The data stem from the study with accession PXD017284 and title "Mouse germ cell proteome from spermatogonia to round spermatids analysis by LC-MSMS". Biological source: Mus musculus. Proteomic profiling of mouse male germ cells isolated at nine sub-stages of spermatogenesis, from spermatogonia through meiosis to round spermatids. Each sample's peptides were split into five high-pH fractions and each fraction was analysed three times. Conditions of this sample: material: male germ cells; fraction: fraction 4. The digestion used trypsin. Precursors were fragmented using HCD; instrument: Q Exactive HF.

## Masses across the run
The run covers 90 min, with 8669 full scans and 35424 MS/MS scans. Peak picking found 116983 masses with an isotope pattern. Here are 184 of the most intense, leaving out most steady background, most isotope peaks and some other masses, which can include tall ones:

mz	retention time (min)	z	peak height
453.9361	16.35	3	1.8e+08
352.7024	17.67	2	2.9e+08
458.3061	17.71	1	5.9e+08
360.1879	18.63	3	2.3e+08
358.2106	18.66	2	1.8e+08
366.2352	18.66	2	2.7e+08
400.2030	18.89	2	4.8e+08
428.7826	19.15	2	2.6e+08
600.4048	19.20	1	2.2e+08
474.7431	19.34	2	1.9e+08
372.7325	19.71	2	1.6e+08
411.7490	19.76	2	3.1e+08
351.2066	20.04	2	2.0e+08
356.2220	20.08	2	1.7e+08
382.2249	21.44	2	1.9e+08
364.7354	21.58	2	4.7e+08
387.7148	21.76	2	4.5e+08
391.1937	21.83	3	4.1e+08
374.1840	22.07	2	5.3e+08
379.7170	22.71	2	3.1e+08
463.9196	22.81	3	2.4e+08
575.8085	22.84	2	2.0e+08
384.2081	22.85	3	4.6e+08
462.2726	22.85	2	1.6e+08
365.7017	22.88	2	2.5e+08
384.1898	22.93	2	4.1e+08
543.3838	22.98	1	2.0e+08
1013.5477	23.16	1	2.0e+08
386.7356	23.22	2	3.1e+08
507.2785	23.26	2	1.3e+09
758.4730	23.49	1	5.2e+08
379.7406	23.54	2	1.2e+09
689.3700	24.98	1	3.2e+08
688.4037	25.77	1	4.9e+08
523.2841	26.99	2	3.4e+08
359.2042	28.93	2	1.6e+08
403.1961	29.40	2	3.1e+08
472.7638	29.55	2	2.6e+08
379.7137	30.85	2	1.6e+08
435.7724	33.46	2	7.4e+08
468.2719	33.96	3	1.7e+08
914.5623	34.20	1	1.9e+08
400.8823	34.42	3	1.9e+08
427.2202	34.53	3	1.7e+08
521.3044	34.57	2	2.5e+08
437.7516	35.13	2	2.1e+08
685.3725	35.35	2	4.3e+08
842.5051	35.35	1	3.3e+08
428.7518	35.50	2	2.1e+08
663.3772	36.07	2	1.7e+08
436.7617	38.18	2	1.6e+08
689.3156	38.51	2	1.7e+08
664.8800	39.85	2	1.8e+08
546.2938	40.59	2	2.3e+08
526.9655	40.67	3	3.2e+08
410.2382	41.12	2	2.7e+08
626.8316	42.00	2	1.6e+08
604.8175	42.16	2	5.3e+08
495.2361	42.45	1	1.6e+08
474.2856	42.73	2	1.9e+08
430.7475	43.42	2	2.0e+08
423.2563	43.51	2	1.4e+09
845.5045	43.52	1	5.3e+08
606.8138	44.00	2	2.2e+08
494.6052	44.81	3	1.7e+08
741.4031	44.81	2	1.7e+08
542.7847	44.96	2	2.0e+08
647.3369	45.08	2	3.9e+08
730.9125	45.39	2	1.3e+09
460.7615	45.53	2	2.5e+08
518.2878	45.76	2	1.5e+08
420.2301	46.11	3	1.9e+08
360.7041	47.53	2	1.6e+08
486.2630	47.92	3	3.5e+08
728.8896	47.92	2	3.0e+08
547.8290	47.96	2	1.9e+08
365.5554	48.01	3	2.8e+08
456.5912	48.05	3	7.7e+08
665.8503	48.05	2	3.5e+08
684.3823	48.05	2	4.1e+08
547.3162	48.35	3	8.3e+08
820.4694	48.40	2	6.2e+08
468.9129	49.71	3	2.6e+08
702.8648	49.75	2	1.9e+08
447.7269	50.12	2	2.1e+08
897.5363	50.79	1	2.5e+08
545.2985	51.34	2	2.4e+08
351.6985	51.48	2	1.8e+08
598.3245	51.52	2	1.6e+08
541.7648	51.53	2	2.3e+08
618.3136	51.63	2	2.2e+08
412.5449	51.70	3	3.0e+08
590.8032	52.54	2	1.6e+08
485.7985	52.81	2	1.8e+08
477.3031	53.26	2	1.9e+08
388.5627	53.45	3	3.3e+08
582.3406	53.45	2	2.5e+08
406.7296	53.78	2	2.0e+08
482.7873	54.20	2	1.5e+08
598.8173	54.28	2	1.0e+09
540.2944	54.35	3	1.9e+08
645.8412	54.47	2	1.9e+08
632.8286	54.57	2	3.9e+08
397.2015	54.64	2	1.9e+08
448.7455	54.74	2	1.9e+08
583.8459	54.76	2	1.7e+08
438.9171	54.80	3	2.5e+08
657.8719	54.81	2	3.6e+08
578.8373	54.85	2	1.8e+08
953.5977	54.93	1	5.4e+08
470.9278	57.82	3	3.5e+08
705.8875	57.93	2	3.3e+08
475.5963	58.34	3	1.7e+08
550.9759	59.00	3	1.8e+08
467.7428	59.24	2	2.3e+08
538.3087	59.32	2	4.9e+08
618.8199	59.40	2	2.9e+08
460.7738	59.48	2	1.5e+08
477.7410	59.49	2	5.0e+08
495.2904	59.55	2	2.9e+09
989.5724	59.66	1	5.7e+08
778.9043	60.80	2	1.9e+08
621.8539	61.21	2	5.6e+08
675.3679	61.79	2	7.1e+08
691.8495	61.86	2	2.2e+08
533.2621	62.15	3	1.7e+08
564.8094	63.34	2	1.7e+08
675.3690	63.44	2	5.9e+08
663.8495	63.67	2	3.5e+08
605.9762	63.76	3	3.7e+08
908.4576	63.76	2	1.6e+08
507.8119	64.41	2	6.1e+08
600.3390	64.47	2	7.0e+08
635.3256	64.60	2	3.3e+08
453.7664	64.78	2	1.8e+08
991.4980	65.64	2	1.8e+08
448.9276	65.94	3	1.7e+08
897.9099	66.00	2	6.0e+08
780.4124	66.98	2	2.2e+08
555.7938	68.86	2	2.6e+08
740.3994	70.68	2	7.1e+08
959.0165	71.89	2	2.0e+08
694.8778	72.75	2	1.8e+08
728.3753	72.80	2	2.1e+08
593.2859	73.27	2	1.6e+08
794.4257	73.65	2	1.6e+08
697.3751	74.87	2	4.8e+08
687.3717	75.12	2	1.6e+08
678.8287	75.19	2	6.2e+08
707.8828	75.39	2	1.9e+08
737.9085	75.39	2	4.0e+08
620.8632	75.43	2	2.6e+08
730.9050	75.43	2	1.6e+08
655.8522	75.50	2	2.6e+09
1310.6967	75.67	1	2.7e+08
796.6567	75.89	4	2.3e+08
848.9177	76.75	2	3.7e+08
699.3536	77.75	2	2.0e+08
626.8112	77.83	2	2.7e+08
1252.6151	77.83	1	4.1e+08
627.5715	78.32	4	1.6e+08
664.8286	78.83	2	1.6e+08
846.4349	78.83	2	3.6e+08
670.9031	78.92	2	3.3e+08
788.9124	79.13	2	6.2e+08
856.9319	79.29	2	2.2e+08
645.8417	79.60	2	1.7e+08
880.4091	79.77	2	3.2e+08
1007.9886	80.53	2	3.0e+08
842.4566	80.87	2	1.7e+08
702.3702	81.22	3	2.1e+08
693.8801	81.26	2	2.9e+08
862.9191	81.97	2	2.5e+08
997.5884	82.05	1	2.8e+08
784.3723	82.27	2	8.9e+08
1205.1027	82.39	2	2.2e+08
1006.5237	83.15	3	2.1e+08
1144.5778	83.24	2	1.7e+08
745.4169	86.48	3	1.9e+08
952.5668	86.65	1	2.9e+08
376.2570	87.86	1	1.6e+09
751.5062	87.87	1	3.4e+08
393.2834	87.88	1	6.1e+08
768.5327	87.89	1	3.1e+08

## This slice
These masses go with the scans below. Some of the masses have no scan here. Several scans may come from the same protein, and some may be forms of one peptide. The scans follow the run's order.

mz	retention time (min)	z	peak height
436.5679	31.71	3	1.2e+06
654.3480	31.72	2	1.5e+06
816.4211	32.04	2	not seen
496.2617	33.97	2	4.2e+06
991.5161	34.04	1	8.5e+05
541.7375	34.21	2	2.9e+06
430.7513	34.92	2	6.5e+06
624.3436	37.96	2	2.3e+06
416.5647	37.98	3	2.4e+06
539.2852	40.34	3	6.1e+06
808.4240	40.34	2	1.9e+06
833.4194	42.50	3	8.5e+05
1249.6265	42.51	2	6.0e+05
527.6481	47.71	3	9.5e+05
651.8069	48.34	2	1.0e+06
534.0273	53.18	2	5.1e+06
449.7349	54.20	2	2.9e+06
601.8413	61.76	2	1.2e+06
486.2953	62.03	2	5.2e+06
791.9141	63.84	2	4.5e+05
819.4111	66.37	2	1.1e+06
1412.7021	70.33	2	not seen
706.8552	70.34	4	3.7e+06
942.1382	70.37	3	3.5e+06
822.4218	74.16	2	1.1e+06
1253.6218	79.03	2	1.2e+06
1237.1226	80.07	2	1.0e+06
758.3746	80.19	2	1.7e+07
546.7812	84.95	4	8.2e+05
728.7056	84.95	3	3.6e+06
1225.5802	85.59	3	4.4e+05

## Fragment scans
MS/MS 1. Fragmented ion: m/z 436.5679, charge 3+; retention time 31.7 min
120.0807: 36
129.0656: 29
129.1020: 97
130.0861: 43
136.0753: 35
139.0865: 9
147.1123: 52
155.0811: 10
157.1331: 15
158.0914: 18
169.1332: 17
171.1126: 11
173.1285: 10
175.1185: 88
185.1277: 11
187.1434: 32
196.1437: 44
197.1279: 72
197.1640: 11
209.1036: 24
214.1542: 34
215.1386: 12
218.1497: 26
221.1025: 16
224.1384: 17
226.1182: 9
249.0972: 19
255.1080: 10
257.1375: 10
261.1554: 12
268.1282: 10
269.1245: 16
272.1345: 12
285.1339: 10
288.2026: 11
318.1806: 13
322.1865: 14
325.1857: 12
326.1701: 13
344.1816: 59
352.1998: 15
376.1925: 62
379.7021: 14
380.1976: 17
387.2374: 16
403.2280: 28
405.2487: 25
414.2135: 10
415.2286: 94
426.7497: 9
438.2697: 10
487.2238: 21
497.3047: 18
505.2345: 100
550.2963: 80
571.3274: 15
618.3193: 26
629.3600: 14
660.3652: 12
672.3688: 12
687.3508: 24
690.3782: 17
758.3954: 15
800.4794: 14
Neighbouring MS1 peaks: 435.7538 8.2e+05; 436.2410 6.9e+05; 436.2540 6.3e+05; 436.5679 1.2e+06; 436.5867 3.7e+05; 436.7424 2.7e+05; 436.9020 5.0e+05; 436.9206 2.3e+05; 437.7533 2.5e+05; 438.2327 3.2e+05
Fragment matches: 175.1185 (y1 +R) | 376.1925 (y3 +SN) | 505.2345 (y4 +E) | 618.3193 (y5 +L) | 405.2487 (b3 +KYL) | 690.3782 (b6 +PST) | 158.0914 (y1-NH3) | 272.1345 (y2-NH3) | 487.2238 (y4-H2O) | 387.2374 (b3-H2O) | 571.3274 (b5-H2O) | 672.3688 (b6-H2O) | 326.1701 (int. TLE-H2O) | 344.1816 (int. TLE) | 136.0753 (immonium Y)
Best match: KYLPSTLESNR (prob. 99%)

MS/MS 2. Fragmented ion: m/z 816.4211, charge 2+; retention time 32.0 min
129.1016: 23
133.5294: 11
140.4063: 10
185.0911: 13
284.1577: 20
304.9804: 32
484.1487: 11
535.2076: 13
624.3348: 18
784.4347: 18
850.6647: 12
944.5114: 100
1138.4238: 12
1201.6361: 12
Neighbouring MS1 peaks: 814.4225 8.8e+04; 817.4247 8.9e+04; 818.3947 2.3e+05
Fragment matches: 944.5114 (y10) | 1201.6361 (y12 +EK) | 185.0911 (b2 +PS) | 284.1577 (b3 +V) | 624.3348 (b6-CH4SO)
Best match: PSVM[Oxidation]EKPSAGSGILSR (prob. 90%)

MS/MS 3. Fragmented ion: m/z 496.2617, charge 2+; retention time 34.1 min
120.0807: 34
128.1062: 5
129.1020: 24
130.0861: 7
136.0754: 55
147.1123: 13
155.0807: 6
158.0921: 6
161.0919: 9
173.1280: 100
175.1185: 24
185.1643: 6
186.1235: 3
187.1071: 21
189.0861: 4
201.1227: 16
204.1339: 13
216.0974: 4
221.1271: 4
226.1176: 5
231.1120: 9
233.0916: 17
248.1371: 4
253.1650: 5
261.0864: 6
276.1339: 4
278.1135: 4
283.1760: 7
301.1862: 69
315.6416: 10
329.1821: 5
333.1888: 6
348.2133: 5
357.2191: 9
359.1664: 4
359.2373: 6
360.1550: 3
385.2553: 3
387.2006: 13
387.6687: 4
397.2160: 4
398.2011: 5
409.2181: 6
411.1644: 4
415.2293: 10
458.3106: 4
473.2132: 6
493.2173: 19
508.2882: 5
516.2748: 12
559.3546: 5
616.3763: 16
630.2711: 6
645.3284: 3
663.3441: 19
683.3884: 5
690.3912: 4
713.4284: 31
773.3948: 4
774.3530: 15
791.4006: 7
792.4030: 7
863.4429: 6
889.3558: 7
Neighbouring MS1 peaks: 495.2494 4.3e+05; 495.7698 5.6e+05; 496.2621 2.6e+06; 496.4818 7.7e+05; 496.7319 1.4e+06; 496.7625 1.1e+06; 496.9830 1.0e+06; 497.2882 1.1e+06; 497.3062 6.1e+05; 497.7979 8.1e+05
Fragment matches: 147.1123 (y1 +K) | 204.1339 (y2 +G) | 301.1862 (y3 +P) | 415.2293 (y4 +N) | 516.2748 (y5 +T) | 663.3441 (y6 +F) | 791.4006 (y7 +Q) | 201.1227 (b2 +SL) | 329.1821 (b3 +Q) | 129.1020 (y1-H2O) | 130.0861 (y1-NH3) | 186.1235 (y2-H2O) | 187.1071 (y2-NH3) | 283.1760 (y3-H2O) | 397.2160 (y4-H2O) | 398.2011 (y4-NH3) | 645.3284 (y6-H2O) | 773.3948 (y7-H2O) | 387.2006 (y7-H2O^2) | 173.1280 (a2) | 155.0807 (int. PG) | 216.0974 (int. TN) | 248.1371 (int. QF-CO) | 276.1339 (int. QF) | 120.0807 (immonium F)
Best match: SLQFTNPGK (prob. 99%)

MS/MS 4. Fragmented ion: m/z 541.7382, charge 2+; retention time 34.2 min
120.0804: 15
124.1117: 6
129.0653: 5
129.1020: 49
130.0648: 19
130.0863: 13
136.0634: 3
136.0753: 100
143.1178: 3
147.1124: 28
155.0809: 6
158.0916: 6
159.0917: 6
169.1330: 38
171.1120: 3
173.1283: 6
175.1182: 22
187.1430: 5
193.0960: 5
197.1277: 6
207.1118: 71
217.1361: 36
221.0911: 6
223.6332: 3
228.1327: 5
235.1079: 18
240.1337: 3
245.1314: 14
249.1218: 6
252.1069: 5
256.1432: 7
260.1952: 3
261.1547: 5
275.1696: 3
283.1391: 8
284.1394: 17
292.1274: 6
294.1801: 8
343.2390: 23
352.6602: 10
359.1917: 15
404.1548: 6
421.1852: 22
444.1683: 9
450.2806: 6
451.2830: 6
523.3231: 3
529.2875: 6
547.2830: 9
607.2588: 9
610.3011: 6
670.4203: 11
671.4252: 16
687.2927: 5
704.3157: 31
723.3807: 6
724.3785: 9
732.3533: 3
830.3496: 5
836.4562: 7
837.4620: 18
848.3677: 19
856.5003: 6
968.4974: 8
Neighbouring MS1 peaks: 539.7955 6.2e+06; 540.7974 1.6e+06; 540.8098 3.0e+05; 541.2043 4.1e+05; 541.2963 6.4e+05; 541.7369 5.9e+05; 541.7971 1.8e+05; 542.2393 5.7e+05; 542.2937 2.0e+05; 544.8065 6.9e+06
Fragment matches: 147.1124 (y1 +K) | 261.1547 (y2 +N) | 421.1852 (y3 +C[Carbamidomethyl]) | 607.2588 (y4 +W) | 704.3157 (y5 +P) | 352.6602 (y5^2) | 848.3677 (y7 +GS) | 235.1079 (b2 +AY) | 292.1274 (b3 +G) | 129.1020 (y1-H2O) | 130.0863 (y1-NH3) | 404.1548 (y3-NH3) | 687.2927 (y5-NH3) | 207.1118 (a2) | 193.0960 (int. YG-CO) | 221.0911 (int. YG) | 256.1432 (int. PW-CO) | 284.1394 (int. PW) | 444.1683 (int. PWC[Carbamidomethyl]) | 136.0753 (immonium Y) | 159.0917 (immonium W)
Best match: AYGSPWC[Carbamidomethyl]NK (prob. 99%)

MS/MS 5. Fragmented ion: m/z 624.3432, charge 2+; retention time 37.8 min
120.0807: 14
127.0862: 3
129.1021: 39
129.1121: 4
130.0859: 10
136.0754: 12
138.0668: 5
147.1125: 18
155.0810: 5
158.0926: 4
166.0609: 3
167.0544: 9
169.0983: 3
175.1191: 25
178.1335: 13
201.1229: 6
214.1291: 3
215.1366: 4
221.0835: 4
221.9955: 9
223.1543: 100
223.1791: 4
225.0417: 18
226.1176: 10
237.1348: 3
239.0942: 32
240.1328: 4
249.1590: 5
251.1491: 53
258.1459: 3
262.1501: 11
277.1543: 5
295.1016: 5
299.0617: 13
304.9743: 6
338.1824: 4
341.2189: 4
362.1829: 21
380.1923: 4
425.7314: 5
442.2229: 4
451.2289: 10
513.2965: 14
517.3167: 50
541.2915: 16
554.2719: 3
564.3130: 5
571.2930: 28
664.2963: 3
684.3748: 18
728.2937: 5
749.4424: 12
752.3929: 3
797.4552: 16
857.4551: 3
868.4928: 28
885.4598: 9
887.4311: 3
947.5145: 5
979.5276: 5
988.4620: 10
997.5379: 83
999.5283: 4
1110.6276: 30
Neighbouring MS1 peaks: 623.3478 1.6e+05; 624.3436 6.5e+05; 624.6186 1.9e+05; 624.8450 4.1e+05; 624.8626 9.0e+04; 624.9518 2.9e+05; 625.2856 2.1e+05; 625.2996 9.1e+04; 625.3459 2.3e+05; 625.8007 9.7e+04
Fragment matches: 175.1191 (y1 +R) | 571.2930 (y6) | 684.3748 (y7 +L) | 797.4552 (y8 +L) | 868.4928 (y9 +A) | 997.5379 (y10 +E) | 1110.6276 (y11 +I) | 251.1491 (b2 +HI) | 380.1923 (b3 +E) | 451.2289 (b4 +A) | 564.3130 (b5 +L) | 158.0926 (y1-NH3) | 214.1291 (y2-H2O) | 554.2719 (y6-NH3) | 979.5276 (y10-H2O) | 362.1829 (b3-H2O) | 999.5283 (b10-NH3) | 223.1543 (a2) | 127.0862 (int. GP-CO) | 155.0810 (int. GP) | 226.1176 (int. PQ) | 341.2189 (int. LLGG) | 129.1121 (immonium R)
Best match: HIEALLGGPQGR (prob. 99%)

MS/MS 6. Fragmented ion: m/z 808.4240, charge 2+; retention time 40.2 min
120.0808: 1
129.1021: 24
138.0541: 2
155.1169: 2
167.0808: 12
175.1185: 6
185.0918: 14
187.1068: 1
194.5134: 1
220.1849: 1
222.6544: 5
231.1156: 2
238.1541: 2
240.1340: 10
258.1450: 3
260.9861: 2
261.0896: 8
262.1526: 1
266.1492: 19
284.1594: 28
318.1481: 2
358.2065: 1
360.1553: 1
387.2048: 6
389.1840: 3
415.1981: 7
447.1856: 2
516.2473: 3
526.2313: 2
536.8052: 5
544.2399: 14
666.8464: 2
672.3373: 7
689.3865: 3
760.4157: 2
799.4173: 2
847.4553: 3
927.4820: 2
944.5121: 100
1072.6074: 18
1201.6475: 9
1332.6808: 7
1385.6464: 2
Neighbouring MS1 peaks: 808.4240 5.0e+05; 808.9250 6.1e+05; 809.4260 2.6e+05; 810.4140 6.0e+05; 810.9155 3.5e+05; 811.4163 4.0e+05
Against scan 2, the neutral mass is about 15.99 Da lighter. The peaks in common include that scan's b2, b3, y10 and y12.
Fragment matches: 175.1185 (y1 +R) | 262.1526 (y2 +S) | 689.3865 (y7) | 760.4157 (y8 +A) | 847.4553 (y9 +S) | 944.5121 (y10 +P) | 1072.6074 (y11 +K) | 536.8052 (y11^2) | 1201.6475 (y12 +E) | 1332.6808 (y13 +M) | 666.8464 (y13^2) | 185.0918 (b2 +PS) | 284.1594 (b3 +V) | 415.1981 (b4 +M) | 544.2399 (b5 +E) | 672.3373 (b6 +K) | 358.2065 (y3-NH3) | 927.4820 (y10-NH3) | 167.0808 (b2-H2O) | 266.1492 (b3-H2O) | 526.2313 (b5-H2O) | 387.2048 (a4) | 516.2473 (a5) | 799.4173 (precursor-H2O^2) | 187.1068 (int. SV) | 231.1156 (int. VM) | 240.1340 (int. EK-H2O) | 258.1450 (int. EK) | 261.0896 (int. ME) | 318.1481 (int. SVM) | 360.1553 (int. VME) | 389.1840 (int. MEK) | 447.1856 (int. SVME)
Best match: PSVMEKPSAGSGILSR (prob. 99%)

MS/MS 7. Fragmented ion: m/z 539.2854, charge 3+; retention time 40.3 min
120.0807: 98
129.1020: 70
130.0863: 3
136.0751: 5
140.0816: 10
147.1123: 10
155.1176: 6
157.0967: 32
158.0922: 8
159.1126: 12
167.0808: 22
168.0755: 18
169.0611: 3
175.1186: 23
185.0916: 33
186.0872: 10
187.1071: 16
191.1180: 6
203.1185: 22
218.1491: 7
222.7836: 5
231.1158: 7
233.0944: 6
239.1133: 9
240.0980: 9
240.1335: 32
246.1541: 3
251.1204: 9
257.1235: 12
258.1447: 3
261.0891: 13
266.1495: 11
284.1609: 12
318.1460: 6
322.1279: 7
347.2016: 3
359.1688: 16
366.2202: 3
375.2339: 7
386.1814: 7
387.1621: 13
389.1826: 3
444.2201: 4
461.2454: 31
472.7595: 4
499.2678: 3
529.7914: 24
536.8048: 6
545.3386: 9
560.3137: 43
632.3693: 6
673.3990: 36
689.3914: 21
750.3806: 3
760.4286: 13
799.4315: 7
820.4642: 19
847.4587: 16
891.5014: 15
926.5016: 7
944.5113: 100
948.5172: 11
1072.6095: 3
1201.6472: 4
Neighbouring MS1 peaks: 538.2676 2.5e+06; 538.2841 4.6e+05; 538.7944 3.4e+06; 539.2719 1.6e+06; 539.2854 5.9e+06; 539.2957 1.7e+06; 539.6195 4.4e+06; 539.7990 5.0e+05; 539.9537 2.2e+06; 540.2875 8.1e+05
The same neutral mass as scan 6, at another charge and at about the same time. Recurring here: scan 6's y1, y7, y8, y9, y10, y11, y11^2 and y12.
Fragment matches: 175.1186 (y1 +R) | 375.2339 (y3 +LS) | 545.3386 (y5 +GI) | 632.3693 (y6 +S) | 689.3914 (y7 +G) | 760.4286 (y8 +A) | 847.4587 (y9 +S) | 944.5113 (y10 +P) | 472.7595 (y10^2) | 1072.6095 (y11 +K) | 536.8048 (y11^2) | 1201.6472 (y12 +E) | 185.0916 (b2 +PS) | 284.1609 (b3 +V) | 158.0922 (y1-NH3) | 926.5016 (y10-H2O) | 167.0808 (b2-H2O) | 266.1495 (b3-H2O) | 157.0967 (a2) | 240.1335 (int. SGI-H2O) | 258.1447 (int. SGI) | 318.1460 (int. SVM) | 389.1826 (int. MEK)
Best match: PSVMEKPSAGSGILSR (prob. 99%)

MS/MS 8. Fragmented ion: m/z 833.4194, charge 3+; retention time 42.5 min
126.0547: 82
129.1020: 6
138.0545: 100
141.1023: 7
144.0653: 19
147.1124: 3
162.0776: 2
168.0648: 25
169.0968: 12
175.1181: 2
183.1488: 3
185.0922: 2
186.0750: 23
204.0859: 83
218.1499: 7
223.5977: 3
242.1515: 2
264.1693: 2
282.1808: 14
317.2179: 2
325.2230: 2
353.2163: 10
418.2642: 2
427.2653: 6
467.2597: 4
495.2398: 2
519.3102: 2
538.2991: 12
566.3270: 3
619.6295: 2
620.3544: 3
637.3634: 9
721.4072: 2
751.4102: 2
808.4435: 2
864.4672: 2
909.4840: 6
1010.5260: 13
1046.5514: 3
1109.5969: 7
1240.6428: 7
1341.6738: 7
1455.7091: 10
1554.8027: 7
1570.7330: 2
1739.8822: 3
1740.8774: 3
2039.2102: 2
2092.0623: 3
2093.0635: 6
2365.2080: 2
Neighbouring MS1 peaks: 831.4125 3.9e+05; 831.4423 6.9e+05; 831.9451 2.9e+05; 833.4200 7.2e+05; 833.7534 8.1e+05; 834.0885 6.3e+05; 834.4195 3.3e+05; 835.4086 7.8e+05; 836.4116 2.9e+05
Fragment matches: 147.1124 (y1 +K) | 218.1499 (y2 +A) | 317.2179 (y3 +V) | 418.2642 (y4 +T) | 519.3102 (y5 +T) | 620.3544 (y6 +T) | 721.4072 (y7 +T) | 808.4435 (y8 +S) | 909.4840 (y9 +T) | 1010.5260 (y10 +T) | 1109.5969 (y11 +V) | 1240.6428 (y12 +M) | 1341.6738 (y13 +T) | 1455.7091 (y14 +N) | 1554.8027 (y15 +V) | 1739.8822 (y17 +GQ) | 169.0968 (b2 +AP) | 282.1808 (b3 +L) | 353.2163 (b4 +A) | 538.2991 (b6 +GQ) | 637.3634 (b7 +V) | 751.4102 (b8 +N) | 129.1020 (y1-H2O) | 264.1693 (b3-H2O) | 141.1023 (a2) | 325.2230 (a4) | 138.0545 (ox HexNAc fragment) | 144.0653 (ox HexNAc fragment) | 168.0648 (ox HexNAc-2H2O) | 186.0750 (ox HexNAc-H2O) | 204.0859 (ox HexNAc) | 1046.5514 (Y0^2) | 2092.0623 (Y0) | 242.1515 (int. LAG) | 467.2597 (int. PLAGQ) | 566.3270 (int. PLAGQV) | 1740.8774 (y17 iso1) | 2093.0635 (Y0 iso1)
Best match: APLAGQVNTMVTTSTTTTVAK plus O-linked sugar of composition HexNAc2 (+406.159 Da), site not determined (prob. 90%)

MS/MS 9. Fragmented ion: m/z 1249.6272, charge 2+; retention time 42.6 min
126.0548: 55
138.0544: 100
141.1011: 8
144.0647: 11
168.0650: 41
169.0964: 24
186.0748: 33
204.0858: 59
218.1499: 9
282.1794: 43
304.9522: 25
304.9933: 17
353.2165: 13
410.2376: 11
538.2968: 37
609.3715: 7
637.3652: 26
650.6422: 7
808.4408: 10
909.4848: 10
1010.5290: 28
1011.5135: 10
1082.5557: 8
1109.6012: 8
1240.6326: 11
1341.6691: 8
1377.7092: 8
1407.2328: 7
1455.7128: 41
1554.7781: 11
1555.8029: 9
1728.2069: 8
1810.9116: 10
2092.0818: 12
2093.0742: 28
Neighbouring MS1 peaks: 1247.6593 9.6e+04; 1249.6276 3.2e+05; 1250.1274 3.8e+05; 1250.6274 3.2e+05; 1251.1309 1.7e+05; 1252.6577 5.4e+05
Fragment matches: 218.1499 (y2 +AK) | 808.4408 (y8) | 909.4848 (y9 +T) | 1010.5290 (y10 +T) | 1109.6012 (y11 +V) | 1240.6326 (y12 +M) | 1341.6691 (y13 +T) | 1455.7128 (y14 +N) | 1554.7781 (y15 +V) | 1810.9116 (y18 +AGQ) | 169.0964 (b2 +AP) | 282.1794 (b3 +L) | 353.2165 (b4 +A) | 410.2376 (b5 +G) | 538.2968 (b6 +Q) | 637.3652 (b7 +V) | 1082.5557 (b11) | 141.1011 (a2) | 609.3715 (a7) | 138.0544 (ox HexNAc fragment) | 144.0647 (ox HexNAc fragment) | 168.0650 (ox HexNAc-2H2O) | 186.0748 (ox HexNAc-H2O) | 204.0858 (ox HexNAc) | 2092.0818 (Y0) | 2093.0742 (Y0 iso1)
Best match: APLAGQVNTMVTTSTTTTVAK with O-linked sugar of composition HexNAc2 (+406.159 Da); the site is not settled (prob. 90%)

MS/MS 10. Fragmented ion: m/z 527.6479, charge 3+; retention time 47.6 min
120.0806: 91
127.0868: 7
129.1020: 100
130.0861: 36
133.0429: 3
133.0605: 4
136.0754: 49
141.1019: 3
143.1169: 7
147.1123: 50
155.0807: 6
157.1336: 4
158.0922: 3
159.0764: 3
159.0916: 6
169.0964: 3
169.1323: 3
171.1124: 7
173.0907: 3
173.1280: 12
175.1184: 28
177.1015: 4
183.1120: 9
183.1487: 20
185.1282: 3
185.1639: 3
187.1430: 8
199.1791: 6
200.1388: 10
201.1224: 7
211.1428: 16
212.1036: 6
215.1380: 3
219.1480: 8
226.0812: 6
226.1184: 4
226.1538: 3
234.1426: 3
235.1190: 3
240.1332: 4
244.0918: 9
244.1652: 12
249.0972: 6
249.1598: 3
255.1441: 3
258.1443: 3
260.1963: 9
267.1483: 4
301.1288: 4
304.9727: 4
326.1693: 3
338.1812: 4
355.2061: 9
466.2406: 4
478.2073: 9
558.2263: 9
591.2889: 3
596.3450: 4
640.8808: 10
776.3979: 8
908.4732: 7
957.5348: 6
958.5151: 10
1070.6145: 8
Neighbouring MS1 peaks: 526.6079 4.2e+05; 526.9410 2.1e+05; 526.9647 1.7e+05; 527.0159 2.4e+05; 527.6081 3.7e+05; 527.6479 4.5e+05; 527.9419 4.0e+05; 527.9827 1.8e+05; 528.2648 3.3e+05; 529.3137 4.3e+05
Fragment matches: 147.1123 (y1 +K) | 260.1963 (y2 +L) | 187.1430 (y3^2 +L) | 957.5348 (y8) | 1070.6145 (y9 +L) | 640.8808 (y11^2 +PL) | 200.1388 (b2 +KA) | 129.1020 (y1-H2O) | 130.0861 (y1-NH3) | 183.1120 (b2-NH3) | 326.1693 (int. PDL)
Best match: KATPLLESRPDLLK (prob. 99%)

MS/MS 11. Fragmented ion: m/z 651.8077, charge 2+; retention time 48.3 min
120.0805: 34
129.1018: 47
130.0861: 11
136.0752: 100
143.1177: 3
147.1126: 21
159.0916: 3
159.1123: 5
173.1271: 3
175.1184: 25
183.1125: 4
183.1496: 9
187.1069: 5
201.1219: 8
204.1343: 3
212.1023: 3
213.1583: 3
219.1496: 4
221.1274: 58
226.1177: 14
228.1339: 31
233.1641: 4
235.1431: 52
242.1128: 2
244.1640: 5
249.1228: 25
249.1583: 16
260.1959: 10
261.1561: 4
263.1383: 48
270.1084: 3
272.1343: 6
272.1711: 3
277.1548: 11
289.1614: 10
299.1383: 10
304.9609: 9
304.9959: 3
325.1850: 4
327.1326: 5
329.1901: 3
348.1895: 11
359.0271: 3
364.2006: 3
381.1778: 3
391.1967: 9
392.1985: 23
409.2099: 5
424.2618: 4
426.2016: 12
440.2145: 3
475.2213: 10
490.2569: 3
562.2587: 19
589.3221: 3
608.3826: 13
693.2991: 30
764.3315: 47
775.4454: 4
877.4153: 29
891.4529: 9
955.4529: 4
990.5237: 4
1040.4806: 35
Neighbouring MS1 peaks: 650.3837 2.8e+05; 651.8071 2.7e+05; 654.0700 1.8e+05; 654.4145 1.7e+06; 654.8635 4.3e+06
Fragment matches: 175.1184 (y1 +R) | 289.1614 (y2 +N) | 475.2213 (y4 +GE) | 562.2587 (y5 +S) | 693.2991 (y6 +M) | 764.3315 (y7 +A) | 877.4153 (y8 +L) | 1040.4806 (y9 +Y) | 263.1383 (b2 +VY) | 426.2016 (b3 +Y) | 272.1343 (y2-NH3) | 235.1431 (a2) | 249.1583 (int. YL-CO) | 277.1548 (int. YL) | 299.1383 (int. YY-CO) | 327.1326 (int. YY) | 348.1895 (int. YLA) | 440.2145 (int. YYL) | 136.0752 (immonium Y)
Best match: VYYLAMSGENR (prob. 99%)

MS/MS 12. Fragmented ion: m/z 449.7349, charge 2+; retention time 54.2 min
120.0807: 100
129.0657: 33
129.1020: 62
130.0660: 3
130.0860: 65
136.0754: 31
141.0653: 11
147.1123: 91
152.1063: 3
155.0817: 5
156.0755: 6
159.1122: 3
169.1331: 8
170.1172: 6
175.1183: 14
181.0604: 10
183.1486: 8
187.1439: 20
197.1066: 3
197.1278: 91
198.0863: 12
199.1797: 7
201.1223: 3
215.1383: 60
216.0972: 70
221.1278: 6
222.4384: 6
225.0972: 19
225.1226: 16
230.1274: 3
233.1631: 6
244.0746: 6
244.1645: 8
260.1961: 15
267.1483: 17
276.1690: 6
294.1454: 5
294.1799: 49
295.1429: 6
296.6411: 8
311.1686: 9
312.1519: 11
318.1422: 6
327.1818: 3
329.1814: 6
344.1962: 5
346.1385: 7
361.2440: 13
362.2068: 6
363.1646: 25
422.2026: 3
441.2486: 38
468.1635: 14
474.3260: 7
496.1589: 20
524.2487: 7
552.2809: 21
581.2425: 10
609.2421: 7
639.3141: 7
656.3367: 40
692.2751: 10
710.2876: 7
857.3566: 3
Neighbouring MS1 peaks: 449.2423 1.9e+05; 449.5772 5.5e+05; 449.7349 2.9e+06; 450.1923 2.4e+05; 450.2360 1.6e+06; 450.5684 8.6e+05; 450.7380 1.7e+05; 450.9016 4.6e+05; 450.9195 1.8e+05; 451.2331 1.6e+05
Fragment matches: 147.1123 (y1 +K) | 294.1799 (y2 +F) | 441.2486 (y3 +F) | 656.3367 (y5 +SQ) | 129.1020 (y1-H2O) | 130.0860 (y1-NH3) | 276.1690 (y2-H2O) | 552.2809 (y4-NH3) | 639.3141 (y5-NH3) | 225.1226 (b2-H2O) | 312.1519 (b3-H2O) | 215.1383 (a2) | 198.0863 (int. SQ-H2O) | 201.1223 (int. LS) | 216.0972 (int. SQ) | 267.1483 (int. FF-CO) | 295.1429 (int. FF) | 311.1686 (int. LSQ-H2O) | 329.1814 (int. LSQ) | 363.1646 (int. SQF) | 120.0807 (immonium F)
Best match: ELSQFFK (prob. 95%)

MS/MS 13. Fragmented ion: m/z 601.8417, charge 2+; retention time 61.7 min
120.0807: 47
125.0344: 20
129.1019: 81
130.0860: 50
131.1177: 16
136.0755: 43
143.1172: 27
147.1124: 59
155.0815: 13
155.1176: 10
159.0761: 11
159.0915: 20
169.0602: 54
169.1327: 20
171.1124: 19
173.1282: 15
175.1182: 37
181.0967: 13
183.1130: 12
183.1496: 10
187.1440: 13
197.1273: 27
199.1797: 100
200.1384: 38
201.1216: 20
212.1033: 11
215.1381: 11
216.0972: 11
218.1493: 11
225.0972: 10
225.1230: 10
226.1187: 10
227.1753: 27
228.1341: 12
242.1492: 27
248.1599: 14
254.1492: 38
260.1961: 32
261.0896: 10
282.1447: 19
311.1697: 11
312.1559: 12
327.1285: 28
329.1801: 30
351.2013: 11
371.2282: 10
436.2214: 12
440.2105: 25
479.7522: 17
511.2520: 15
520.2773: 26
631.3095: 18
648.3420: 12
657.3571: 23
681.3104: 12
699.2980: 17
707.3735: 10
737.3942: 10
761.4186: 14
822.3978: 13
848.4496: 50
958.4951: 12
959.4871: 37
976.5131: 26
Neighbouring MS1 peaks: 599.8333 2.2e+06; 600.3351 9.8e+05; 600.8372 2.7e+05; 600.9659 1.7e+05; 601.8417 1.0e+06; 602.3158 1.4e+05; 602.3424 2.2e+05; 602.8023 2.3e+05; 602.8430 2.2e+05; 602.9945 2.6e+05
Fragment matches: 147.1124 (y1 +K) | 260.1961 (y2 +L) | 520.2773 (y4 +ME) | 648.3420 (y5 +Q) | 761.4186 (y6 +L) | 848.4496 (y7 +S) | 976.5131 (y8 +Q) | 227.1753 (b2 +LL) | 129.1019 (y1-H2O) | 130.0860 (y1-NH3) | 371.2282 (y3-H2O) | 631.3095 (y5-NH3) | 958.4951 (y8-H2O) | 959.4871 (y8-NH3) | 479.7522 (y8-H2O^2) | 199.1797 (a2) | 311.1697 (int. LQS-H2O) | 329.1801 (int. LQS)
Best match: LLQSLQMELK (prob. 99%)

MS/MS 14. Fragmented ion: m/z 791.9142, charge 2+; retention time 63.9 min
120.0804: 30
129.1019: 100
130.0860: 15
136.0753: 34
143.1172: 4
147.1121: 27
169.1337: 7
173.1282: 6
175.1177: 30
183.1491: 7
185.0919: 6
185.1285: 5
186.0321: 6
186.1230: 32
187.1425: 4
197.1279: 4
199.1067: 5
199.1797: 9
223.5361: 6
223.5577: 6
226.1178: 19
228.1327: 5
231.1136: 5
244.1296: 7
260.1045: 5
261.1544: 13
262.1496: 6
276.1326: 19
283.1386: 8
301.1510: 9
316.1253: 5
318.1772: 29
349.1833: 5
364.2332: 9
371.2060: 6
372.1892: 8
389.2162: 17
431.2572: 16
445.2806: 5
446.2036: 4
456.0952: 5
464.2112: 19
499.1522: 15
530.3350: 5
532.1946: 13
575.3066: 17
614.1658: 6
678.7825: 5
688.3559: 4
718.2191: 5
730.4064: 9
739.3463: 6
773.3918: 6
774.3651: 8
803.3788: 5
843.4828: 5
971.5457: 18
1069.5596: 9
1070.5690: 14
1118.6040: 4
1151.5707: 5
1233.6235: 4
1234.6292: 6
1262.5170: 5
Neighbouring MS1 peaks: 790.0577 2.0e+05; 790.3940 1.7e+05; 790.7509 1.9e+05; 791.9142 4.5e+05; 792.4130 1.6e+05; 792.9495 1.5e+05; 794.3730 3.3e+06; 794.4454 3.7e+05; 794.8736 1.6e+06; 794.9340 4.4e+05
Fragment matches: 147.1121 (y1 +K) | 261.1544 (y2 +N) | 318.1772 (y3 +G) | 431.2572 (y4 +I) | 530.3350 (y5 +V) | 730.4064 (y7 +AE) | 843.4828 (y8 +I) | 971.5457 (y10 +GA) | 1118.6040 (y11 +F) | 1233.6235 (y12 +D) | 349.1833 (b3 +YGK) | 464.2112 (b4 +D) | 739.3463 (b7 +FGA) | 1151.5707 (b11) | 129.1019 (y1-H2O) | 130.0860 (y1-NH3) | 244.1296 (y2-NH3) | 301.1510 (y3-NH3) | 446.2036 (b4-H2O) | 276.1326 (int. FGA) | 389.2162 (int. FGAI) | 120.0804 (immonium F) | 136.0753 (immonium Y) | 1234.6292 (y12 iso1)
Best match: YGKDFGAIAEVIGNK at M+1 (prob. 99%)

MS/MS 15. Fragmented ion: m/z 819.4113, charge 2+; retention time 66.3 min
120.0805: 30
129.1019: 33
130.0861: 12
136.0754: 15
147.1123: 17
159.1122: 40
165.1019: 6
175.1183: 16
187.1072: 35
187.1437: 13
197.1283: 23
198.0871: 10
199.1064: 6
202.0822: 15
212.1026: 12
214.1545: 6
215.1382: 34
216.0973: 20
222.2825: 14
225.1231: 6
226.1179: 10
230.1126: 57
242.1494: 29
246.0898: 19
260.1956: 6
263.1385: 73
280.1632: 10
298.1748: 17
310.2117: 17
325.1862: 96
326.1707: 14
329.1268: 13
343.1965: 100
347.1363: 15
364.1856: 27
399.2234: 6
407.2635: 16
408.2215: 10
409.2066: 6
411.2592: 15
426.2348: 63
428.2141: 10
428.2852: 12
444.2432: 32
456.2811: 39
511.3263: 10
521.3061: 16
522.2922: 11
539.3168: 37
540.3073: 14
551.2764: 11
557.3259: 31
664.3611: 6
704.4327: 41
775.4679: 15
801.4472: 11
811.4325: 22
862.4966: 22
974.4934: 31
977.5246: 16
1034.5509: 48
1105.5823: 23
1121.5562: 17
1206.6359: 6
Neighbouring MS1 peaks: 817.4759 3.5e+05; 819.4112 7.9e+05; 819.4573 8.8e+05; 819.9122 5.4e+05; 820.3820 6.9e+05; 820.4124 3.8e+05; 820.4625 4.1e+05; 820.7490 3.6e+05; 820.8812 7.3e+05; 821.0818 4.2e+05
Fragment matches: 147.1123 (y1 +K) | 260.1956 (y2 +L) | 407.2635 (y3 +F) | 704.4327 (y6 +PSL) | 775.4679 (y7 +A) | 862.4966 (y8 +S) | 977.5246 (y9 +N[Deamidated]) | 1034.5509 (y10 +G) | 1105.5823 (y11 +A) | 1206.6359 (y12 +T) | 187.1072 (b2 +SV) | 129.1019 (y1-H2O) | 130.0861 (y1-NH3) | 159.1122 (a2) | 212.1026 (int. TAG-H2O) | 230.1126 (int. TAG) | 280.1632 (int. PSL-H2O) | 298.1748 (int. PSL) | 329.1268 (int. MNT-H2O) | 347.1363 (int. MNT) | 120.0805 (immonium F)
Best match: SVMNTAGN[Deamidated]SAPSLFLK (prob. 99%)

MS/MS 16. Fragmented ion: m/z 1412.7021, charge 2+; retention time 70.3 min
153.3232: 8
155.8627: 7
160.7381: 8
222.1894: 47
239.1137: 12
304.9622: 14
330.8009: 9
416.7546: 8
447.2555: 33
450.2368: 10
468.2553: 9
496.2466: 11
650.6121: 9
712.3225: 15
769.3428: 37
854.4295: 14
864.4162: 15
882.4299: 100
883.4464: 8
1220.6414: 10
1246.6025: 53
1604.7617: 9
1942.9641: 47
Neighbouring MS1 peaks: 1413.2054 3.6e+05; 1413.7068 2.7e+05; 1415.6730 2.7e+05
Fragment matches: 447.2555 (y4) | 1246.6025 (y12) | 1604.7617 (y16) | 1942.9641 (y19 +PLQ) | 239.1137 (b2 +TH) | 496.2466 (b5 +SGL) | 712.3225 (b7 +TD) | 769.3428 (b8 +G) | 882.4299 (b9 +I) | 1220.6414 (b12 +PLQ) | 864.4162 (b9-H2O) | 468.2553 (a5) | 854.4295 (a9)
Best match: THSGLTDGIPLQSISAPGSGIWSDGKDK (prob. 90%)

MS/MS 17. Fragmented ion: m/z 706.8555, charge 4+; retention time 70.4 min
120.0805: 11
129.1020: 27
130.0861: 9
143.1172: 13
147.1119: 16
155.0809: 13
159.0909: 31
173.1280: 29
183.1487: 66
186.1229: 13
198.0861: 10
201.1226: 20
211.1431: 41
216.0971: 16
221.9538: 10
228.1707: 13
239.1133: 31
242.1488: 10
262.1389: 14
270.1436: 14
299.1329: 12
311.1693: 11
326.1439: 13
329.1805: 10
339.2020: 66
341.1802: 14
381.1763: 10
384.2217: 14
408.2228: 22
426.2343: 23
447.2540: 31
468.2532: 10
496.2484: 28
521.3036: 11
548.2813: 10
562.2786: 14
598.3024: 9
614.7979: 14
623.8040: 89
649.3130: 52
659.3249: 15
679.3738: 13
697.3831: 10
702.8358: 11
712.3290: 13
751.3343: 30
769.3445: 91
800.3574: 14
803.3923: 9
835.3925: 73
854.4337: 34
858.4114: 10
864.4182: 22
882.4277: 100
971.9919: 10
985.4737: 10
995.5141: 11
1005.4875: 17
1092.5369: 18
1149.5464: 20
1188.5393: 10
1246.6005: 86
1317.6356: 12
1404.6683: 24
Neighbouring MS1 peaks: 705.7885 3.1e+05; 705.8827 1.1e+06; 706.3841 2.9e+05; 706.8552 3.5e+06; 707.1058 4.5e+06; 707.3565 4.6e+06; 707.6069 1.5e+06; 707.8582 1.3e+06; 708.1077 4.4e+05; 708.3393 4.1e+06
Same neutral mass as scan 16, in a different charge state and at about the same time. The peaks in common include that scan's b2, b5, b7, b8, b9, y4 and y12.
Fragment matches: 147.1119 (y1 +K) | 262.1389 (y2 +D) | 447.2540 (y4 +GK) | 562.2786 (y5 +D) | 649.3130 (y6 +S) | 835.3925 (y7 +W) | 1005.4875 (y9 +GI) | 1092.5369 (y10 +S) | 1149.5464 (y11 +G) | 1246.6005 (y12 +P) | 623.8040 (y12^2) | 1317.6356 (y13 +A) | 659.3249 (y13^2) | 1404.6683 (y14 +S) | 702.8358 (y14^2) | 971.9919 (y19^2) | 239.1133 (b2 +TH) | 326.1439 (b3 +S) | 496.2484 (b5 +GL) | 712.3290 (b7 +TD) | 769.3445 (b8 +G) | 882.4277 (b9 +I) | 995.5141 (b21^2) | 129.1020 (y1-H2O) | 130.0861 (y1-NH3) | 614.7979 (y12-H2O^2) | 858.4114 (y17-NH3^2) | 751.3343 (b8-H2O) | 864.4182 (b9-H2O) | 468.2532 (a5) | 854.4337 (a9) | 155.0809 (int. PG) | 173.1280 (int. SI-CO) | 183.1487 (int. IP-CO) | 186.1229 (int. GK) | 198.0861 (int. QS-H2O) | 201.1226 (int. SI) | 211.1431 (int. IP) | 216.0971 (int. QS) | 242.1488 (int. LQ) | 299.1329 (int. PGSG) | 311.1693 (int. LQS-H2O) | 329.1805 (int. LQS) | 339.2020 (int. PLQ) | 426.2343 (int. PLQS) | 159.0909 (immonium W)
Best match: THSGLTDGIPLQSISAPGSGIWSDGKDK (prob. 99%)

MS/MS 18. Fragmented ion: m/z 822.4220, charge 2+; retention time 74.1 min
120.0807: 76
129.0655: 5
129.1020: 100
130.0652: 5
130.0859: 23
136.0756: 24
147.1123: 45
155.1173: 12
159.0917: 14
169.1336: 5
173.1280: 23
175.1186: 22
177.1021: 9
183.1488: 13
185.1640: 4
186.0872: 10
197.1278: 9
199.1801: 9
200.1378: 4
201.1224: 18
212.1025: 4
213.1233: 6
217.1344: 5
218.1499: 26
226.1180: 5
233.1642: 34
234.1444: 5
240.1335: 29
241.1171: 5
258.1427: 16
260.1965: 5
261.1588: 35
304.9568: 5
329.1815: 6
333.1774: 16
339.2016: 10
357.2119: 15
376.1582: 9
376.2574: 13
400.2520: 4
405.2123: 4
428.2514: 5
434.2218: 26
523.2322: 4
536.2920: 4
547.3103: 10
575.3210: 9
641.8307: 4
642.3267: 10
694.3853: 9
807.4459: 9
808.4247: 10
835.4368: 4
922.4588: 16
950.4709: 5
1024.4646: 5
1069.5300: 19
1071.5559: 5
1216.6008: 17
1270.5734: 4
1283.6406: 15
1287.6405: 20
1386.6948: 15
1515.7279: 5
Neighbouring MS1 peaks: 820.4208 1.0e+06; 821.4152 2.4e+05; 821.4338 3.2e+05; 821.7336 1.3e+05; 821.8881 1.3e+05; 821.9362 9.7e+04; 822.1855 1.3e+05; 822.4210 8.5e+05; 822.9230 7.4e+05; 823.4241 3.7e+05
Fragment matches: 147.1123 (y1 +K) | 218.1499 (y2 +A) | 333.1774 (y3 +D) | 434.2218 (y4 +T) | 547.3103 (y5 +L) | 694.3853 (y6 +F) | 808.4247 (y7 +N) | 922.4588 (y8 +N) | 1069.5300 (y9 +F) | 1216.6008 (y10 +F) | 1287.6405 (y11 +A) | 1386.6948 (y12 +V) | 1515.7279 (y13 +E) | 258.1427 (b2 +KE) | 357.2119 (b3 +V) | 428.2514 (b4 +A) | 575.3210 (b5 +F) | 950.4709 (b8 +FNN) | 129.1020 (y1-H2O) | 130.0859 (y1-NH3) | 200.1378 (y2-H2O) | 201.1224 (y2-NH3) | 240.1335 (b2-H2O) | 241.1171 (b2-NH3) | 339.2016 (b3-H2O) | 400.2520 (a4) | 233.1642 (int. FL-CO) | 261.1588 (int. FL) | 376.1582 (int. FNN) | 523.2322 (int. FFNN) | 120.0807 (immonium F)
Best match: KEVAFFNNFLTDAK (prob. 99%)

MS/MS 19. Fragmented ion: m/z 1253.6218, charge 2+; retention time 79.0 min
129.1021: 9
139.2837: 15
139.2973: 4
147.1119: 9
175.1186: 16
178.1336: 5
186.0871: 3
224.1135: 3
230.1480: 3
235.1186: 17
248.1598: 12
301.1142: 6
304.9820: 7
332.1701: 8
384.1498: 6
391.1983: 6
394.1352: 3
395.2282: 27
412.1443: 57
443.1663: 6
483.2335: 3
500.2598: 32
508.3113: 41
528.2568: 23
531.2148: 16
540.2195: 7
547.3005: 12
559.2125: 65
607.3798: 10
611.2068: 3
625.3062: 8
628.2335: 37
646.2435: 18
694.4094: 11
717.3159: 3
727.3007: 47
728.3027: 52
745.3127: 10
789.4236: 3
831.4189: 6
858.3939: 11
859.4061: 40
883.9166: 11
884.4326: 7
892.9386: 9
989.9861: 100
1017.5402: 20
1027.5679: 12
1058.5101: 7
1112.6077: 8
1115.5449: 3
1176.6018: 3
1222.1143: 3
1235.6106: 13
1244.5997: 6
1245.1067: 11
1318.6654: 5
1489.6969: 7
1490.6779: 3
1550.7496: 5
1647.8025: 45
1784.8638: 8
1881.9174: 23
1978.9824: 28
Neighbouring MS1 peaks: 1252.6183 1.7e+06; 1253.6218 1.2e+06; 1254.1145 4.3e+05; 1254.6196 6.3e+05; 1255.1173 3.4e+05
Fragment matches: 175.1186 (y1 +R) | 547.3005 (y4 +MLQ) | 789.4236 (y6 +LE) | 1017.5402 (y8 +EV) | 1318.6654 (y11 +SVD) | 1550.7496 (y13 +TM) | 1647.8025 (y14 +P) | 1784.8638 (y15 +H) | 892.9386 (y15^2) | 1881.9174 (y16 +P) | 1978.9824 (y17 +P) | 989.9861 (y17^2) | 1058.5101 (y18^2 +H) | 1115.5449 (y19^2 +N) | 391.1983 (b3 +IYN) | 528.2568 (b4 +H) | 625.3062 (b5 +P) | 859.4061 (b7 +PH) | 1489.6969 (b13) | 884.4326 (y15-NH3^2) | 500.2598 (a4) | 831.4189 (a7) | 1244.5997 (precursor-H2O^2) | 1245.1067 (precursor-NH3^2) | 332.1701 (int. HPP)
Best match: IYNHPPHPTMSVDEVLEMLQR (prob. 90%)

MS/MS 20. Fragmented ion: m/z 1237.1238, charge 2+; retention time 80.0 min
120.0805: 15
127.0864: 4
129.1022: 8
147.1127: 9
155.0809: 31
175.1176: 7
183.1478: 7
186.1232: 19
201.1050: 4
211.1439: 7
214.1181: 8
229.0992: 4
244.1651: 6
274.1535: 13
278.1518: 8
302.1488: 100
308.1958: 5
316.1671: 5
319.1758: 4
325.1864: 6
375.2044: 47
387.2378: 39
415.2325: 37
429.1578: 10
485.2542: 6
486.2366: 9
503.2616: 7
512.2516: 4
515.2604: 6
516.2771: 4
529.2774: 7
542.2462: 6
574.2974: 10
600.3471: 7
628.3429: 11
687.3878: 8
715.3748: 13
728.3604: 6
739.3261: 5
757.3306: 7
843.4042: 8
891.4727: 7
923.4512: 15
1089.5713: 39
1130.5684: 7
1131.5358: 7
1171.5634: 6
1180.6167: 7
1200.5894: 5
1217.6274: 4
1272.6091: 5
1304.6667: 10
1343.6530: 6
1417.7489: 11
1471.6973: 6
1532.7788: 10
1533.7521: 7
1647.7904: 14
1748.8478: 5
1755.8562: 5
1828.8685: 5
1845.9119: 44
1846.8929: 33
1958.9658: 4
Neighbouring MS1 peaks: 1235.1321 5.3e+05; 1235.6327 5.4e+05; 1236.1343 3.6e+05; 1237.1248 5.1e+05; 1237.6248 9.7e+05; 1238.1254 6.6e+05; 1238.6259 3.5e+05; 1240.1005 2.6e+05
Fragment matches: 147.1127 (y1 +K) | 278.1518 (y2 +M) | 375.2044 (y3 +P) | 503.2616 (y4 +Q) | 574.2974 (y5 +A) | 687.3878 (y6 +L) | 891.4727 (y8 +GF) | 1089.5713 (y10 +PT) | 1217.6274 (y11 +Q) | 1304.6667 (y12 +S) | 1417.7489 (y13 +L) | 1532.7788 (y14 +D) | 1647.7904 (y15 +N[Deamidated]) | 1748.8478 (y16 +T) | 1845.9119 (y17 +P) | 923.4512 (y17^2) | 1958.9658 (y18 +L) | 1130.5684 (y21^2 +PGF) | 214.1181 (b2 +NV) | 515.2604 (b5 +PGF) | 628.3429 (b6 +L) | 129.1022 (y1-H2O) | 485.2542 (y4-H2O) | 486.2366 (y4-NH3) | 1200.5894 (y11-NH3) | 1828.8685 (y17-NH3) | 186.1232 (a2) | 600.3471 (a6) | 127.0864 (int. PG-CO) | 155.0809 (int. PG) | 183.1478 (int. LP-CO) | 201.1050 (int. PM-CO) | 211.1439 (int. LP) | 229.0992 (int. PM) | 302.1488 (int. PGF) | 415.2325 (int. PGFL) | 429.1578 (int. PTN[Deamidated]D) | 516.2771 (int. PTGFL) | 542.2462 (int. PTN[Deamidated]DL) | 120.0805 (immonium F)
Best match: NVPGFLPTN[Deamidated]DLSQPTGFLAQPMK (prob. 95%)

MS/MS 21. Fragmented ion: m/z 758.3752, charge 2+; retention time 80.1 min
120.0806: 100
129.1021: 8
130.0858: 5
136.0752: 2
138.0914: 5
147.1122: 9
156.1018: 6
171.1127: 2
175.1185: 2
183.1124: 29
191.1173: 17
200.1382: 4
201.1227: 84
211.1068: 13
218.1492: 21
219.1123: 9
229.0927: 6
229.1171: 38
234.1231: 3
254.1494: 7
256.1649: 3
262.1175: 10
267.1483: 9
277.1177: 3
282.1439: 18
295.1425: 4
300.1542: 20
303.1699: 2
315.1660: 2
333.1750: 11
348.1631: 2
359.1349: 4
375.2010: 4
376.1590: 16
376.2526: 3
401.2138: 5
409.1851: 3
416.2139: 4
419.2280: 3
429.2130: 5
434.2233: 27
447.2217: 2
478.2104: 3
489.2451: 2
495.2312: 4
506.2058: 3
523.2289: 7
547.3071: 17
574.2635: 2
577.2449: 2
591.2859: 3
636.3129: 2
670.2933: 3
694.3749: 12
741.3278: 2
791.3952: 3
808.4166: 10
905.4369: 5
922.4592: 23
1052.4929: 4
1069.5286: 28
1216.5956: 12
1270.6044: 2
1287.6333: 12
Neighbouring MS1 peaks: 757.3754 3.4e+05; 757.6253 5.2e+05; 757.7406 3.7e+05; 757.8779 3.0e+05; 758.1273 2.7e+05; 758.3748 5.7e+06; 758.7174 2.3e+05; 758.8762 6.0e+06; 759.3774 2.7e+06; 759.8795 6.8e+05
Compared with scan 18, the neutral mass is about 128.09 Da lighter. Shared peaks include scan 18's y4, y5, y6, y7, y8, y9, y10 and y11. Shifted by that mass: scan 18's b3 to 229.1171 (b2 here), b4 to 300.1542 (b3 here), b5 to 447.2217 (b4 here).
Fragment matches: 147.1122 (y1 +K) | 218.1492 (y2 +A) | 333.1750 (y3 +D) | 434.2233 (y4 +T) | 547.3071 (y5 +L) | 694.3749 (y6 +F) | 808.4166 (y7 +N) | 922.4592 (y8 +N) | 1069.5286 (y9 +F) | 1216.5956 (y10 +F) | 1287.6333 (y11 +A) | 229.1171 (b2 +EV) | 300.1542 (b3 +A) | 447.2217 (b4 +F) | 129.1021 (y1-H2O) | 130.0858 (y1-NH3) | 200.1382 (y2-H2O) | 315.1660 (y3-H2O) | 416.2139 (y4-H2O) | 791.3952 (y7-NH3) | 905.4369 (y8-NH3) | 1052.4929 (y9-NH3) | 1270.6044 (y11-NH3) | 211.1068 (b2-H2O) | 282.1439 (b3-H2O) | 429.2130 (b4-H2O) | 201.1227 (a2) | 419.2280 (a4) | 171.1127 (int. VA) | 191.1173 (int. AF-CO) | 219.1123 (int. AF) | 229.0927 (int. NN) | 234.1231 (int. FN-CO) | 262.1175 (int. FN) | 267.1483 (int. FF-CO) | 295.1425 (int. FF) | 375.2010 (int. NFL) | 376.1590 (int. FNN) | 409.1851 (int. FFN) | 489.2451 (int. NNFL) | 523.2289 (int. FFNN) | 120.0806 (immonium F)
Best match: EVAFFNNFLTDAK (prob. 99%)

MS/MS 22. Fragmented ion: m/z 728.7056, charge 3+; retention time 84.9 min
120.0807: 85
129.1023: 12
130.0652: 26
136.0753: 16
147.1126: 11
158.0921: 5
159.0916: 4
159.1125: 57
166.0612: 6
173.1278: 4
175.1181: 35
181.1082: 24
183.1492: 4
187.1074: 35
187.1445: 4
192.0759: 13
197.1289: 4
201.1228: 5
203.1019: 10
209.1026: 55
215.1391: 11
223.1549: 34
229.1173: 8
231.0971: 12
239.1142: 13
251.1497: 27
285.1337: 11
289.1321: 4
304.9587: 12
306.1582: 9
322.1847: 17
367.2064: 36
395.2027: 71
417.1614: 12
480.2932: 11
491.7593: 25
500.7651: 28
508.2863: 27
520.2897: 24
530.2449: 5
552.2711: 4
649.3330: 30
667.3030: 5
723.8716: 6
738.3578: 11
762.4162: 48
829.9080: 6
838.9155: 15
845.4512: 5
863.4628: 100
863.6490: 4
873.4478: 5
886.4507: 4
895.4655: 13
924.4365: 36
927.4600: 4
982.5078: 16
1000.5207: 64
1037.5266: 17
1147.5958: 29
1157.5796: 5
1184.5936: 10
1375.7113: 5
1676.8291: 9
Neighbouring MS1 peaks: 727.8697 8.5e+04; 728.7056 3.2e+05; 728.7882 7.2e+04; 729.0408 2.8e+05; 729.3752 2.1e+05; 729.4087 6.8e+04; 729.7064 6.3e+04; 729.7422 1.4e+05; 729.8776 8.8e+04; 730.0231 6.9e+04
Fragment matches: 175.1181 (y1 +R) | 306.1582 (y2 +M) | 520.2897 (y4 +TL) | 649.3330 (y5 +E) | 762.4162 (y6 +I) | 863.4628 (y7 +T) | 1000.5207 (y8 +H) | 500.7651 (y8^2) | 1147.5958 (y9 +F) | 1375.7113 (y11 +DL) | 723.8716 (y12^2 +A) | 1676.8291 (y14 +TE) | 838.9155 (y14^2) | 895.4655 (y15^2 +I) | 187.1074 (b2 +SV) | 395.2027 (b4 +AH) | 508.2863 (b5 +I) | 924.4365 (b9) | 1037.5266 (b10 +L) | 1184.5936 (b11 +F) | 158.0921 (y1-NH3) | 289.1321 (y2-NH3) | 845.4512 (y7-H2O) | 982.5078 (y8-H2O) | 491.7593 (y8-H2O^2) | 829.9080 (y14-H2O^2) | 886.4507 (y15-H2O^2) | 159.1125 (a2) | 367.2064 (a4) | 480.2932 (a5) | 181.1082 (int. AH-CO) | 187.1445 (int. IT-CO) | 197.1289 (int. IT-H2O) | 201.1228 (int. DL-CO) | 203.1019 (int. TE-CO) | 209.1026 (int. AH) | 215.1391 (int. IT) | 223.1549 (int. HI-CO) | 229.1173 (int. DL) | 231.0971 (int. TE) | 239.1142 (int. HT) | 251.1497 (int. HI) | 285.1337 (int. FH) | 322.1847 (int. AHI) | 417.1614 (int. TEAD) | 120.0807 (immonium F)
Best match: SVAHITEADLFHTIETLMR (prob. 99%)

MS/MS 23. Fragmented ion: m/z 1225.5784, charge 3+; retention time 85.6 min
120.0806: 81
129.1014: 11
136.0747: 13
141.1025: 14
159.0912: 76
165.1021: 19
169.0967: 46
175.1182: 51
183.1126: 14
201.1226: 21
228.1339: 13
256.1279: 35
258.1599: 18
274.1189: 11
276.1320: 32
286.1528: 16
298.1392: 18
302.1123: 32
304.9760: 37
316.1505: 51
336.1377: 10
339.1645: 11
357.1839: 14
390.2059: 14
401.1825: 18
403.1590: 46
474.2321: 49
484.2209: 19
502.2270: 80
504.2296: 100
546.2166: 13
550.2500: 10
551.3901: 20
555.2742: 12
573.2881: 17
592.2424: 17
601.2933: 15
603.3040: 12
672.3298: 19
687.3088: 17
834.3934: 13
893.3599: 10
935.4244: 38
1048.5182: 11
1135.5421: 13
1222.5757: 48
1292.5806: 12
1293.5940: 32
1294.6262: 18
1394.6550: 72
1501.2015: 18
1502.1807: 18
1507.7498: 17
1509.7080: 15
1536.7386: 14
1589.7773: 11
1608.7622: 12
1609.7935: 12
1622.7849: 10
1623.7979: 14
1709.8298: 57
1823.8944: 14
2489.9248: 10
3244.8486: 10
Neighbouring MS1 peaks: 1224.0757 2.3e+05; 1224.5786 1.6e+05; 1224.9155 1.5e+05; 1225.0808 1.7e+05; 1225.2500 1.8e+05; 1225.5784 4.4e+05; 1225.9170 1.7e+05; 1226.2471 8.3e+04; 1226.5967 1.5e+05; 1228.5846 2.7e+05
Fragment matches: 175.1182 (y1 +R) | 687.3088 (y6) | 834.3934 (y7 +F) | 935.4244 (y8 +T) | 1048.5182 (y9 +L) | 1135.5421 (y10 +S) | 1222.5757 (y11 +S) | 1293.5940 (y12 +A) | 1394.6550 (y13 +T) | 1507.7498 (y14 +I) | 1608.7622 (y15 +T) | 1709.8298 (y16 +T) | 1501.2015 (y28^2) | 1536.7386 (y29^2 +A) | 201.1226 (b2 +VT) | 316.1505 (b3 +D) | 502.2270 (b4 +W) | 601.2933 (b5 +V) | 672.3298 (b6 +A) | 183.1126 (b2-H2O) | 298.1392 (b3-H2O) | 484.2209 (b4-H2O) | 474.2321 (a4) | 141.1025 (int. AP-CO) | 169.0967 (int. AP) | 258.1599 (int. WV-CO) | 274.1189 (int. DW-CO) | 286.1528 (int. WV) | 302.1123 (int. DW) | 401.1825 (int. DWV) | 403.1590 (int. TDW) | 546.2166 (int. PAFDD) | 120.0806 (immonium F) | 159.0912 (immonium W)
Best match: VTDWVAPAFDDFEANTAITTITASSLTFSNSSHR at M+2 (prob. 90%)

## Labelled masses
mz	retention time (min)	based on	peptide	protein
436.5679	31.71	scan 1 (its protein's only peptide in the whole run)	KYLPSTLESNR	Rad17 (rests on one peptide)
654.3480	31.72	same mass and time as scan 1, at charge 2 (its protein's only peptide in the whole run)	KYLPSTLESNR	Rad17 (rests on one peptide)
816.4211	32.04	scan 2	PSVM[Oxidation]EKPSAGSGILSR	Rcor2
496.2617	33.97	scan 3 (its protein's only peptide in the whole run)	SLQFTNPGK	Arl14ep (rests on one peptide)
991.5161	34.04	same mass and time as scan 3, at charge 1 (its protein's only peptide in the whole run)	SLQFTNPGK	Arl14ep (rests on one peptide)
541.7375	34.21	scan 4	AYGSPWC[Carbamidomethyl]NK	Cnot1
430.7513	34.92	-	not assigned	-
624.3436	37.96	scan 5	HIEALLGGPQGR	Cars1
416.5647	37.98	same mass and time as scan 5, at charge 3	HIEALLGGPQGR	Cars1
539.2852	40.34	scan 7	PSVMEKPSAGSGILSR	Rcor2
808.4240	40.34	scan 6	PSVMEKPSAGSGILSR	Rcor2
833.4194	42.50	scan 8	APLAGQVNTMVTTSTTTTVAK with O-linked sugar of composition HexNAc2 (+406.159 Da) (unlocalised)	Cnot1
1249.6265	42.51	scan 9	APLAGQVNTMVTTSTTTTVAK plus O-linked sugar of composition HexNAc2 (+406.159 Da), site not determined	Cnot1
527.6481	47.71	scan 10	KATPLLESRPDLLK	Cdk5rap2
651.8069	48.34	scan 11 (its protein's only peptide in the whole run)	VYYLAMSGENR	Dpp8 (rests on one peptide)
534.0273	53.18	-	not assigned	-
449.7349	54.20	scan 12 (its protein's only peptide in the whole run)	ELSQFFK	Alms1 (rests on one peptide)
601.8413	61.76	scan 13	LLQSLQMELK	Cdk5rap2
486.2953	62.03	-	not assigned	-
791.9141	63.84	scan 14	YGKDFGAIAEVIGNK at M+1	Rcor2
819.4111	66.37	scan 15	SVMNTAGN[Deamidated]SAPSLFLK	Cnot10
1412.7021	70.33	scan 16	THSGLTDGIPLQSISAPGSGIWSDGKDK	Cnot1
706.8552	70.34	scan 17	THSGLTDGIPLQSISAPGSGIWSDGKDK	Cnot1
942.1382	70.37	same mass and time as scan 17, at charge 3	THSGLTDGIPLQSISAPGSGIWSDGKDK	Cnot1
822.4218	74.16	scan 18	KEVAFFNNFLTDAK	Srrt
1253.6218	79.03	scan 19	IYNHPPHPTMSVDEVLEMLQR	Cnot1
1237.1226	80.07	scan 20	NVPGFLPTN[Deamidated]DLSQPTGFLAQPMK	Cnot1
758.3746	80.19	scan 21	EVAFFNNFLTDAK	Srrt
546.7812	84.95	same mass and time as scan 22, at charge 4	SVAHITEADLFHTIETLMR	Cnot1
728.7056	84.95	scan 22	SVAHITEADLFHTIETLMR	Cnot1
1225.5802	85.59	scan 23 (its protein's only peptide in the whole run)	VTDWVAPAFDDFEANTAITTITASSLTFSNSSHR at M+2	Rad17 (rests on one peptide)

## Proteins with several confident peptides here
- Scans 1 and 23: 2 peptides of Cell cycle checkpoint protein RAD17 (Rad17, Q6NXW6). These scans cover residues 15-48 and 50-60 of its 688 residues.
- Scans 2, 6, 7 and 14: 2 peptides of REST corepressor 2 (Rcor2, Q8C796). These scans cover residues 2-17 and 347-361 of its 523 residues.
- Scans 4, 8, 9, 16, 17, 19, 20 and 22: 6 peptides of CCR4-NOT transcription complex subunit 1 (Cnot1, Q6ZQ08). These scans cover residues 300-327, 854-874, 1029-1049, 1577-1599, 1699-1707 and 1774-1792 of its 2375 residues.
- Scans 10 and 13: 2 peptides of CDK5 regulatory subunit-associated protein 2 (Cdk5rap2, Q8K389). These scans cover residues 780-793 and 1560-1569 of its 1822 residues.
- Scans 18 and 21: 2 peptides of Serrate RNA effector molecule homolog (Srrt, Q99MR6). These scans cover residues 744-757 of its 875 residues.